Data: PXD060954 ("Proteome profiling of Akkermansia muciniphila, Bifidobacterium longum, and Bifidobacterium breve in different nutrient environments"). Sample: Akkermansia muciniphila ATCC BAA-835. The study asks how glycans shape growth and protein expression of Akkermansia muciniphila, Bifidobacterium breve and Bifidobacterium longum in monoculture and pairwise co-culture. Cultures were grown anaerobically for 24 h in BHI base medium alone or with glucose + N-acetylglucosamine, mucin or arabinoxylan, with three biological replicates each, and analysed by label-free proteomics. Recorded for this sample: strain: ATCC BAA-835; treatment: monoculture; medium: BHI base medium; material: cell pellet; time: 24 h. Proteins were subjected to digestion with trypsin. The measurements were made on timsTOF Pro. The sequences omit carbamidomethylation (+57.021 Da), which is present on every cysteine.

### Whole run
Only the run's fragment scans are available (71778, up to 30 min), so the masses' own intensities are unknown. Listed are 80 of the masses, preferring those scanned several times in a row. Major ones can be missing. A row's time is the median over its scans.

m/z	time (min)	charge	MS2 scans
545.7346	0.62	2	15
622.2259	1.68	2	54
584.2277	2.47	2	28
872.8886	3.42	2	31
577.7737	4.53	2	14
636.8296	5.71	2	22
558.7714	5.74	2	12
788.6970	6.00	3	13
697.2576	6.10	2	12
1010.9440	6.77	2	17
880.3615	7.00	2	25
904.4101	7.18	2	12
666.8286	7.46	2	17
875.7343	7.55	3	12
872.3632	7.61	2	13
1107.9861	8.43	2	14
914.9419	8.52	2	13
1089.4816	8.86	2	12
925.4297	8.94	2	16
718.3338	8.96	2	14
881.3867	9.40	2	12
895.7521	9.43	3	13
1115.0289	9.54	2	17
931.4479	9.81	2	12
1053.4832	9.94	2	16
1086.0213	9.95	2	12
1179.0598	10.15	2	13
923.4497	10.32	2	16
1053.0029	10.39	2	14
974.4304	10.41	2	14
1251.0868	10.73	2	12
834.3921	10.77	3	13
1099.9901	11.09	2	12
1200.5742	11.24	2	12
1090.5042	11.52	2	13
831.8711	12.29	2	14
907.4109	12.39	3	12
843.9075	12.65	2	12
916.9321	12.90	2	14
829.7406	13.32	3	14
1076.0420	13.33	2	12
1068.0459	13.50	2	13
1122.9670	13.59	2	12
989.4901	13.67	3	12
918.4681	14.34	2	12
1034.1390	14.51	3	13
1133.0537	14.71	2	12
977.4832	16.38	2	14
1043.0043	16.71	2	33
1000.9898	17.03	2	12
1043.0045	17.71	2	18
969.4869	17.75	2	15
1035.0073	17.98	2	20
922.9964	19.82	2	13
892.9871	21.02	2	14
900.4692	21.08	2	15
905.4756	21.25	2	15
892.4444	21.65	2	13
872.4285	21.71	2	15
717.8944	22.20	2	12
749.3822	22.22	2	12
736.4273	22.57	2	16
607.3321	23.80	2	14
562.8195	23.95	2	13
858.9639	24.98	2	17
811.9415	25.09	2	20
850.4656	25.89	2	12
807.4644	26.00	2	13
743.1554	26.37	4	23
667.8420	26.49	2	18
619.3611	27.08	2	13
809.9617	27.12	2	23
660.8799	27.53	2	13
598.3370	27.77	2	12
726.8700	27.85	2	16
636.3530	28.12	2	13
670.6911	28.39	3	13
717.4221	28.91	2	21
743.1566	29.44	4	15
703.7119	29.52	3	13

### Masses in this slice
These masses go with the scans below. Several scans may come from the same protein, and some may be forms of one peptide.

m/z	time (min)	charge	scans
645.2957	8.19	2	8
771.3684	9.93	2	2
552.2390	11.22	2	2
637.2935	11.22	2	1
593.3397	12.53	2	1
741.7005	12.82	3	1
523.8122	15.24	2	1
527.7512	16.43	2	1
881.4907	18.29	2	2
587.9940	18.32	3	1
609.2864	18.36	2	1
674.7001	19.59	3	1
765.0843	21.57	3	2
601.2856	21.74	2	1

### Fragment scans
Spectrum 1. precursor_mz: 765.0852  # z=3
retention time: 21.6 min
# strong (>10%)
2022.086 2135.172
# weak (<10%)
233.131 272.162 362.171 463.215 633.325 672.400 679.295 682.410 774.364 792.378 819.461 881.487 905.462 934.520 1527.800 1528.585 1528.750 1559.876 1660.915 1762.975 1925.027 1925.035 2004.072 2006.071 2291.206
Sequence: SALPYTTTDLILANHPVELPK - toss-up / SAIPYTTTDLILANHPVELPK - toss-up
Interpreted peaks (top candidate): 2022.086: y18+, 2135.172: y19+, 2004.072: y18-H2O+, 682.410: y6+, 1925.035: y17+, 272.162: b3+, 881.487: y16++, 1660.915: y15+, 1559.876: y14+, 819.461: y7+, 679.295: internal PYTTTD, 362.171: internal PYT, 633.325: b6+, 672.400: y12++, 463.215: internal PYTT

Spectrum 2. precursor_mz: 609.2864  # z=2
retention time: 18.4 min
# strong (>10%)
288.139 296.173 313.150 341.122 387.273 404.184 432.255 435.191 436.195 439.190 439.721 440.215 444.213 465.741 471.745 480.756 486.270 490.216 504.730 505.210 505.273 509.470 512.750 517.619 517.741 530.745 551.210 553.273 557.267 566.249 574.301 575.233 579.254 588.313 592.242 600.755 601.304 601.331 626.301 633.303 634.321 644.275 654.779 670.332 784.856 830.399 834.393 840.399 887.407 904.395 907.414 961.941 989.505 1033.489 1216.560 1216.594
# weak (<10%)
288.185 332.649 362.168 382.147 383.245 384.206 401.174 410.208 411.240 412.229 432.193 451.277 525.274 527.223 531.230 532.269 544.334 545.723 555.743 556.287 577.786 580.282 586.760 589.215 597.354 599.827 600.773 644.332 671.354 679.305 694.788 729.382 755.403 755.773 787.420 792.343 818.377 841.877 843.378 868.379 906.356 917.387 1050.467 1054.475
Sequence: ANKPYPM[+15.9949]SFF - near certain
Interpreted peaks: 574.301: b5+, 644.275: y5+, 904.395: y7+, 887.407: b8-H2O+, 505.210: internal PYPM[+15.9949], 444.213: b8-H2O++, 557.267: b5-NH3+, 313.150: y2+, 592.242: internal PYPM[+15.9949]S, 517.741: b9-H2O++, 486.270: internal KPYP, 840.399: y7-CH4SO+, 296.173: b3-H2O+, 556.287: b5-H2O+, 580.282: y5-CH4SO+, 411.240: b4+, 382.147: internal M[+15.9949]SF, 383.245: a4+, 600.773: p-NH3++, 671.354: b6+, 818.377: b7+

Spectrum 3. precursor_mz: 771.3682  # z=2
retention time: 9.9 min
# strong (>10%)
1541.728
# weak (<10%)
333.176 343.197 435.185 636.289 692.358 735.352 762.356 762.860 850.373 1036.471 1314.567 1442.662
Sequence: VKDYSVDVSTDGEK - near certain
Interpreted peaks: 1541.728: p+, 1442.662: y13+, 850.373: y8+, 735.352: y7+, 333.176: y3+, 1036.471: y10+, 343.197: b3+, 636.289: y6+, 1314.567: y12+, 762.860: p-NH3++, 692.358: b6+, 762.356: p-H2O++

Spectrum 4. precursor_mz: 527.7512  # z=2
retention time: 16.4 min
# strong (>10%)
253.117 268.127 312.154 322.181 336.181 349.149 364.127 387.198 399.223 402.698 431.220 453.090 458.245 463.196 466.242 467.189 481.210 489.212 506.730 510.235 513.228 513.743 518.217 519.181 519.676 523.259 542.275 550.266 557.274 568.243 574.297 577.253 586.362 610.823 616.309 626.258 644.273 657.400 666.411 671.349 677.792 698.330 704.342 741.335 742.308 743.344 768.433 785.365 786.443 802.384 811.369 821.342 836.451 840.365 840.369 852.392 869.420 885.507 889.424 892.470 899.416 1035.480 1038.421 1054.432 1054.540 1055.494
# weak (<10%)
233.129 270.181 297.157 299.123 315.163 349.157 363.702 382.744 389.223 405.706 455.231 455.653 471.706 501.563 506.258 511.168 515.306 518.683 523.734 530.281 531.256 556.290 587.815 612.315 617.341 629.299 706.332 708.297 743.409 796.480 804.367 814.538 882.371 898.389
Compared with scan 2, this peptide measures about 163.07 Da lighter. The peaks in common include scan 2's b5+ and b6+. Shifted by that mass: scan 2's y5+ to 481.210 (y4+ here).
Sequence: ANKPYPMSF - near certain
Interpreted peaks: 574.297: b5+, 802.384: b7+, 481.210: y4+, 889.424: b8+, 253.117: y2+, 489.212: internal PYPM, 869.420: y7+, 671.349: b6+, 644.273: y5+, 463.196: y4-H2O+, 852.392: y7-NH3+, 557.274: b5-NH3+, 336.181: b6++, 785.365: b7-NH3+, 626.258: y5-H2O+, 297.157: b3-NH3+, 556.290: b5-H2O+

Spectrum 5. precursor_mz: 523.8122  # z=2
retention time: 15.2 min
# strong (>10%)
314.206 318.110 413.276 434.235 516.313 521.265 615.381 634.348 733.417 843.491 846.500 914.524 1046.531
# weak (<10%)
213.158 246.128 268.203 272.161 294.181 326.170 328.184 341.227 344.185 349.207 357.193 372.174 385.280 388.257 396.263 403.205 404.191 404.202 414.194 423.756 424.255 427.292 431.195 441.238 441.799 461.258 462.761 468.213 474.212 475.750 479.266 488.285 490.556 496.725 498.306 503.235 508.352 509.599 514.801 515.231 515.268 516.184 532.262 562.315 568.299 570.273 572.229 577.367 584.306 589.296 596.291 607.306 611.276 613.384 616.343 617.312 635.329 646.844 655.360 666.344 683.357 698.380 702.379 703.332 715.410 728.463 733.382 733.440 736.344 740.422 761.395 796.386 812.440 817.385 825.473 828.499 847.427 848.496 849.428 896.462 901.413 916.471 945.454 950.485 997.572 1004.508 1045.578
Sequence: TVLVLSSATR - near certain
Interpreted peaks: 634.348: y6+, 846.500: y8+, 733.417: y7+, 521.265: y5+, 314.206: b3+, 413.276: b4+, 434.235: y4+, 616.343: y6-H2O+, 385.280: a4+, 213.158: internal VL, 508.352: b5-H2O+, 613.384: b6+, 715.410: y7-H2O+, 514.801: p-H2O++, 423.756: y8++
Probably co-isolated: MADIVQAGLK [z=2] - 318.110: b3+, 388.257: y4+, 431.195: b4+, 516.313: y5+, 615.381: y6+, 728.463: y7+, 843.491: y8+, 914.524: y9+

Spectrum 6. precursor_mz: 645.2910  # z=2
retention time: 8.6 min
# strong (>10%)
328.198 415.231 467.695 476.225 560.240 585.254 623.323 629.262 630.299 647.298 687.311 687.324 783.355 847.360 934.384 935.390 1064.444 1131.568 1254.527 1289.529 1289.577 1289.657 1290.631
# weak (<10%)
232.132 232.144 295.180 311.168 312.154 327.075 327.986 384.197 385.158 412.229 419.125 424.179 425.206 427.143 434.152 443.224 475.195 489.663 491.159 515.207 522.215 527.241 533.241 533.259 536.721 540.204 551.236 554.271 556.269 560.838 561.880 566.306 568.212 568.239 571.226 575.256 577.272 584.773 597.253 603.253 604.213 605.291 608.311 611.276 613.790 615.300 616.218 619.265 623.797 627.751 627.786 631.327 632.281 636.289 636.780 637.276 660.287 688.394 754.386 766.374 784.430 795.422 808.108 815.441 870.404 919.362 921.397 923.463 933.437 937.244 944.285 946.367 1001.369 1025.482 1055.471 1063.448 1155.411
Sequence: GLGGASCGPGPM[+15.9949]GR - near certain
Interpreted peaks: 1289.577: p+, 630.299: y6+, 687.324: y7+, 847.360: y8+, 783.355: y8-CH4SO+, 935.390: y9+ M+1, 467.695: y9++, 585.254: b7-H2O+, 934.384: y9+, 560.240: y12++, 476.225: y4+, 415.231: a6+, 623.323: y7-CH4SO+, 424.179: y8++, 636.289: p-H2O++, 636.780: p-NH3++, 603.253: b7+, 575.256: a7+, 551.236: y12-H2O++, 1055.471: y12-CH4SO+, 632.281: a8+, 533.259: y5+, 443.224: b6+, 660.287: b8+, 412.229: y4-CH4SO+, 232.144: y2+, 425.206: b6-H2O+, 566.306: y6-CH4SO+

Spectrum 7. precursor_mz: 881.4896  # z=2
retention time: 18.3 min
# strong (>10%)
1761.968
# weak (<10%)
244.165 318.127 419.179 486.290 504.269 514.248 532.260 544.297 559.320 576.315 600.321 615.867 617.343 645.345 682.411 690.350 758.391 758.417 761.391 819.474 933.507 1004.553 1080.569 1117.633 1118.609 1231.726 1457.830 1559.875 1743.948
Sequence: TTTDLILANHPVELPK - near certain
Interpreted peaks: 1761.968: p+, 1559.875: y14+, 1117.633: y10+, 682.411: y6+, 419.179: b4+, 532.260: b5+, 1004.553: y9+, 514.248: b5-H2O+, 645.345: b6+, 819.474: y7+, 933.507: y8+, 504.269: a5+, 615.867: y11++, 244.165: y2+, 486.290: y4+, 318.127: internal TTD, 559.320: y10++, 1080.569: b10+

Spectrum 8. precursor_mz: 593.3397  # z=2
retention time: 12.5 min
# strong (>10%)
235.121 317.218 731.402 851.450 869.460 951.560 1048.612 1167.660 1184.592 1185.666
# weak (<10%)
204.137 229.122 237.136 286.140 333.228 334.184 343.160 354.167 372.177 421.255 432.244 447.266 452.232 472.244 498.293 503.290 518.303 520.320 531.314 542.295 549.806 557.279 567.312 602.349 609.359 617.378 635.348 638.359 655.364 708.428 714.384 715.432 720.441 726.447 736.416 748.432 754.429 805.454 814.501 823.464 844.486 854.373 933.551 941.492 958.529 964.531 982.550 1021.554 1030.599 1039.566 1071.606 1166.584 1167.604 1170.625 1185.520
Sequence: HPHVLAVDLGK - near certain
Interpreted peaks: 1185.666: p+, 1048.612: y10+, 951.560: y9+, 235.121: b2+, 317.218: y3+, 869.460: b8+, 851.450: b8-H2O+, 354.167: b3-H2O+, 715.432: y7+, 814.501: y8+, 602.349: y6+, 432.244: y4+, 655.364: b6+, 531.314: y5+, 421.255: internal HVLA, 754.429: b7+, 964.531: b9-H2O+, 1021.554: b10-H2O+, 204.137: y2+, 982.550: b9+, 334.184: internal PHV, 617.378: internal PHVLAV, 1030.599: y10-H2O+, 933.551: y9-H2O+, 1039.566: b10+, 372.177: b3+, 286.140: internal AVD

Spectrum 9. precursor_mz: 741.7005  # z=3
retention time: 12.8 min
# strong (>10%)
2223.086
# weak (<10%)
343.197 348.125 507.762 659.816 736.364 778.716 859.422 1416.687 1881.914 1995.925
Sequence: VKDYSVDVSTDGEKWQPAAK - very likely
Interpreted peaks: 2223.086: p+, 1995.925: y18+, 859.422: y16++, 343.197: b3+

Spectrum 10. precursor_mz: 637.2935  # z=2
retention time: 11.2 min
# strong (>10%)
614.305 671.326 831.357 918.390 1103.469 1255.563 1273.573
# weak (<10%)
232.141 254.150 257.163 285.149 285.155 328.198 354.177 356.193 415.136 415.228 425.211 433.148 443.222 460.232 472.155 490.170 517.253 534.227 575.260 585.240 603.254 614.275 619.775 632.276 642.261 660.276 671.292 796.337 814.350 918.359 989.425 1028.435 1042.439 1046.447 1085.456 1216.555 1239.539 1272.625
Against scan 6, the neutral mass is about 16.00 Da lighter. Recurring here: scan 6's b6+, b7+, b8+ and y2+. Moved by the same mass: scan 6's y4+ to 460.232, y5+ to 517.253, y6+ to 614.305, y7+ to 671.326, y8+ to 831.357.
Sequence: GLGGASCGPGPMGR - near certain
Interpreted peaks: 1273.573: p+, 1103.469: y12+, 671.326: y7+, 918.390: y9+, 614.305: y6+, 831.357: y8+, 989.425: y10+, 460.232: y4+, 1046.447: y11+, 328.198: a5+, 517.253: y5+, 356.193: b5+, 585.240: b7-H2O+, 603.254: b7+, 660.276: b8+, 1216.555: y13+, 443.222: b6+, 415.228: a6+, 1085.456: y12-H2O+, 425.211: b6-H2O+, 1042.439: b12+, 814.350: b10+, 232.141: y2+, 575.260: a7+, 642.261: b8-H2O+, 1028.435: y11-H2O+, 285.155: b4+, 632.276: a8+, 796.337: b10-H2O+

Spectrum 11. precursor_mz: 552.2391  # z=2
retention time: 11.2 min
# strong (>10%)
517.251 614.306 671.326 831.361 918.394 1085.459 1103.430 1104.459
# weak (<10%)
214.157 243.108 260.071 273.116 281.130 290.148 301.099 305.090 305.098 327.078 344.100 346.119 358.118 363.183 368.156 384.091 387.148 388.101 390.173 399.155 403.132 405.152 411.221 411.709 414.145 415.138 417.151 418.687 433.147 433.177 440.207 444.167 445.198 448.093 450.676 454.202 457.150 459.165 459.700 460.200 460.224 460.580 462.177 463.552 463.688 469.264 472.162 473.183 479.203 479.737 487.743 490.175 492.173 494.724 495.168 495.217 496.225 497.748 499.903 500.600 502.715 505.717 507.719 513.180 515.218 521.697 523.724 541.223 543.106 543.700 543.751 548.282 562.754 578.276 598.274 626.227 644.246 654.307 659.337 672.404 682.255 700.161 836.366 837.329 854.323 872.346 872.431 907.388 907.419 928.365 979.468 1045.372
Against scan 10, the neutral mass is about 170.11 Da lighter. Recurring here: that scan's y5+, y6+, y7+, y8+ and y9+. Moved by the same mass: scan 10's b6+ to 273.116 (b4+ here), b7+ to 433.147 (b5+ here), b8+ to 490.175 (b6+ here), b10+ to 644.246 (b8+ here), b12+ to 872.346 (b10+ here).
Sequence: GGASCGPGPMGR - near certain
Interpreted peaks: 671.326: y7+, 614.306: y6+, 831.361: y8+, 517.251: y5+, 918.394: y9+, 415.138: b5-H2O+, 273.116: b4+, 472.162: b6-H2O+, 305.090: internal SCG, 433.147: b5+, 523.724: y11++, 490.175: b6+, 462.177: a6+, 644.246: b8+, 405.152: a5+, 872.346: b10+, 626.227: b8-H2O+, 854.323: b10-H2O+, 363.183: y3+, 459.700: y9++, 654.307: y7-NH3+, 515.218: y11-NH3++, 495.217: y10++

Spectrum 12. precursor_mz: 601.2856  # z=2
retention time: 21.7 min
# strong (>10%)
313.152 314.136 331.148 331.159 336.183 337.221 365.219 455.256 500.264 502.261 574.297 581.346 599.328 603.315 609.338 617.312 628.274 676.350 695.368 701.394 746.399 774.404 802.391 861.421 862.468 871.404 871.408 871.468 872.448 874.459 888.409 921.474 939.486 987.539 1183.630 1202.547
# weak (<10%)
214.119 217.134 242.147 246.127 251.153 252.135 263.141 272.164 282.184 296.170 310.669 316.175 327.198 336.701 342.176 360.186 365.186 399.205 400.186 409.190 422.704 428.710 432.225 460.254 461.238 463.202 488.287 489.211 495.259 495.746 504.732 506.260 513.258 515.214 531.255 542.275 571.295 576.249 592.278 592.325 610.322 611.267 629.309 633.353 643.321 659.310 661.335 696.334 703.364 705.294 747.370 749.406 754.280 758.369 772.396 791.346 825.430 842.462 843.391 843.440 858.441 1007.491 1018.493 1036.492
Against scan 2, the neutral mass is about 16.00 Da lighter. The peaks in common include scan 2's b5+ and y2+. Moved by the same mass: that scan's b7+ to 802.391, y5+ to 628.274, y7+ to 888.409.
Sequence: ANKPYPMSFF - near certain
Interpreted peaks: 888.409: y7+, 574.297: b5+, 628.274: y5+, 871.408: b8-H2O+, 313.152: y2+, 802.391: b7+, 336.183: b6++, 296.170: b3-H2O+, 1018.493: b9-H2O+, 400.186: y3+, 1036.492: b9+, 592.278: p-H2O++, 791.346: y6+

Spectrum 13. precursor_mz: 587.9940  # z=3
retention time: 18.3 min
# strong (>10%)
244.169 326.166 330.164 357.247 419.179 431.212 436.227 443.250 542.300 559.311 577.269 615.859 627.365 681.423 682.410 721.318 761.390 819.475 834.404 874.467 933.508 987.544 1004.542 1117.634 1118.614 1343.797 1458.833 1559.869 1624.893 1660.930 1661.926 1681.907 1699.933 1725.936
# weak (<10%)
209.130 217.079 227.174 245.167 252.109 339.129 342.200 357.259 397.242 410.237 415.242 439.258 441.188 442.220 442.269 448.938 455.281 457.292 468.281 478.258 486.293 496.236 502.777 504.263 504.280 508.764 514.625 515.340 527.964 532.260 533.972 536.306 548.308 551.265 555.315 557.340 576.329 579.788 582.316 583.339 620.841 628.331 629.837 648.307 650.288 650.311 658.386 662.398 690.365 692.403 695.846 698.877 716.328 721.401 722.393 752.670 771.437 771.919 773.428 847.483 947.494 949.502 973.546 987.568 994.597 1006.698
Same neutral mass as scan 7, at another charge and at about the same time. Recurring here: that scan's y6+, y7+, y8+, y9+, y10+, y10++, y11++ and y14+.
Sequence: TTTDLILANHPVELPK - near certain
Interpreted peaks: 1559.869: y14+, 1117.634: y10+, 682.410: y6+, 1343.797: y12+, 1458.833: y13+, 615.859: y11++, 330.164: internal TDL, 819.475: y7+, 1661.926: y15+ M+1, 419.179: b4+, 1004.542: y9+, 933.508: y8+, 559.311: y10++, 357.247: y3+, 244.169: y2+, 431.212: internal TTDL, 436.227: internal LANH, 1660.930: y15+, 443.250: internal TDLI, 342.200: internal DLI, 771.919: y14-NH3++, 486.293: y4+, 504.263: a5+, 532.260: b5+, 502.777: y9++, 410.237: y7++, 536.306: internal PVELP, 455.281: internal DLIL, 227.174: internal LI, 582.316: p-NH3+++, 771.437: y14-H2O++, 629.837: b12-H2O++, 468.281: y4-H2O+, 721.401: y13-NH3++, 252.109: internal NH, 217.079: internal TD

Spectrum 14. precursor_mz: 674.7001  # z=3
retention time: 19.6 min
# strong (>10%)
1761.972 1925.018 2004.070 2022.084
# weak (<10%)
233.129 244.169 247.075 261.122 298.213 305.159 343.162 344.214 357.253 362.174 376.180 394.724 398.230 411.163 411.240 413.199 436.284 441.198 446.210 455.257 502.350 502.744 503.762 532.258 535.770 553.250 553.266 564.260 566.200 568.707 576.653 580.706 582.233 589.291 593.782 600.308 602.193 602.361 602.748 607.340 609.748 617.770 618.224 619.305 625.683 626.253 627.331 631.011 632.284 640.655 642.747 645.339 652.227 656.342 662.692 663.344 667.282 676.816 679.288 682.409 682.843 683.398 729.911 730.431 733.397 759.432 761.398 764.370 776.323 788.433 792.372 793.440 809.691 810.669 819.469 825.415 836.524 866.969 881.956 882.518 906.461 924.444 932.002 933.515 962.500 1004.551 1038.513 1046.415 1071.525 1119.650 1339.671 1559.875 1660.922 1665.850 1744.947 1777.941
Against scan 7, this peptide measures about 260.11 Da heavier. Recurring here: that scan's y2+, y6+, y7+, y8+, y9+ and y14+. Shifted by that mass: scan 7's b4+ to 679.288 (b6+ here), b5+ to 792.372 (b7+ here).
Sequence: PYTTTDLILANHPVELPK - near certain
Interpreted peaks: 2022.084: p+, 1761.972: y16+, 1925.018: y17+, 682.409: y6+, 1660.922: y15+, 819.469: y7+, 1559.875: y14+, 1665.850: b15+, 362.174: b3+, 261.122: b2+, 679.288: b6+, 1744.947: y16-NH3+, 792.372: b7+, 933.515: y8+, 233.129: a2+, 357.253: y3+, 244.169: y2+, 1004.551: y9+, 729.911: y13++, 607.340: y11-NH3++, 298.213: internal ILA, 564.260: b5+

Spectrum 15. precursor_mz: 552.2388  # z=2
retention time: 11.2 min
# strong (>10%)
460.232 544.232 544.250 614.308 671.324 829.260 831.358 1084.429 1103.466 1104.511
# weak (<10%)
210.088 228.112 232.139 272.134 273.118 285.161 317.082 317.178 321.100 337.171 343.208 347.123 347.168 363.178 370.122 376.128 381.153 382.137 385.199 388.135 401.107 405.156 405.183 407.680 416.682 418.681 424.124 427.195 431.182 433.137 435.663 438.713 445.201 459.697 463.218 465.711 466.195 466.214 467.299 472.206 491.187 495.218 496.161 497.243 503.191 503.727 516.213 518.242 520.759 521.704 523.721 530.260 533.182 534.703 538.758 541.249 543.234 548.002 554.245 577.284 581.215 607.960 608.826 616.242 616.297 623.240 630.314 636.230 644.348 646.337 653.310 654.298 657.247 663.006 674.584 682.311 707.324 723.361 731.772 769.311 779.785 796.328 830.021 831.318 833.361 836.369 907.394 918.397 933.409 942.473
Same precursor as scan 11 and at about the same time. Shared peaks include that scan's y3+, y6+, y7+, y8+, y9+, y9++, y10++ and y11++.
Sequence: GGASCGPGPMGR - near certain
Interpreted peaks: 671.324: y7+, 614.308: y6+, 1103.466: p+, 831.358: y8+, 460.232: y4+, 523.721: y11++, 543.234: p-H2O++, 459.697: y9++, 654.298: y7-NH3+, 495.218: y10++, 918.397: y9+, 376.128: internal GASC, 273.118: b4+, 232.139: y2+, 363.178: y3+

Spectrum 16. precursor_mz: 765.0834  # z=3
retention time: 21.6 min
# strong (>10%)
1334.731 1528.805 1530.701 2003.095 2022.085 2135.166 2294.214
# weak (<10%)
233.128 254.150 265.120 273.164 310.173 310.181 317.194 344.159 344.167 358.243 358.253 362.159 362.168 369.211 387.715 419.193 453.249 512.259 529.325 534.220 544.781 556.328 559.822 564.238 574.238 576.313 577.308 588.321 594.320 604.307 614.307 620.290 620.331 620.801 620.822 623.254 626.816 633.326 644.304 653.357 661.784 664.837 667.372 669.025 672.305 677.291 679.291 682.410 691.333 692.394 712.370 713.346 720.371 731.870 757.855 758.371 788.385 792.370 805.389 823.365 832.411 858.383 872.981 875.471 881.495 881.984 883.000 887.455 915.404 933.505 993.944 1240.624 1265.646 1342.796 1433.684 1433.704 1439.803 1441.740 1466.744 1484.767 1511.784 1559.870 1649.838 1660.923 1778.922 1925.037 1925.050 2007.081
Sequence: SALPYTTTDLILANHPVELPK - toss-up / SAIPYTTTDLILANHPVELPK - toss-up
Interpreted peaks (top candidate): 2022.085: y18+, 2135.166: y19+, 1660.923: y15+, 682.410: y6+, 881.495: y16++, 1559.870: y14+, 1925.037: y17+, 369.211: b4+, 933.505: y8+, 679.291: internal PYTTTD, 633.326: b6+, 362.168: internal PYT, 344.159: internal PYT-H2O, 872.981: y16-NH3++, 254.150: b3-H2O+

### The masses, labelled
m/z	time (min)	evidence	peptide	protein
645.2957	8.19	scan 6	GLGGASCGPGPM[+15.9949]GR	beta-galactosidase (B2UQC2)
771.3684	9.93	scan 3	VKDYSVDVSTDGEK	beta-galactosidase (B2UQC2)
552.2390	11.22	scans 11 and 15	GGASCGPGPMGR	beta-galactosidase (B2UQC2)
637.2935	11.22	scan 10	GLGGASCGPGPMGR	beta-galactosidase (B2UQC2)
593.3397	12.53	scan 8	HPHVLAVDLGK	beta-galactosidase (B2UQC2)
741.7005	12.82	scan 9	VKDYSVDVSTDGEKWQPAAK	beta-galactosidase (B2UQC2)
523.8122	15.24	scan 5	TVLVLSSATR	beta-galactosidase (B2UQC2)
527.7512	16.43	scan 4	ANKPYPMSF	beta-galactosidase (B2UQC2)
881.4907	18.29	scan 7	TTTDLILANHPVELPK	beta-galactosidase (B2UQC2)
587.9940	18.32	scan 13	TTTDLILANHPVELPK	beta-galactosidase (B2UQC2)
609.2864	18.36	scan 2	ANKPYPM[+15.9949]SFF	beta-galactosidase (B2UQC2)
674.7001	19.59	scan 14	PYTTTDLILANHPVELPK	beta-galactosidase (B2UQC2)
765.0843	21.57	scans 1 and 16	SALPYTTTDLILANHPVELPK (I or L uncertain)	beta-galactosidase (B2UQC2)
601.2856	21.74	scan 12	ANKPYPMSFF	beta-galactosidase (B2UQC2)

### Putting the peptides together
- Scans 1, 2, 3, 4, 5, 6, 7, 8, 9, 10, 11, 12, 13, 14, 15 and 16: 11 peptides of beta-galactosidase (Amuc_0824, B2UQC2). These scans cover residues 1034-1054, 1059-1082, 1087-1096, 1165-1175 and 1196-1215 of its 1264 residues.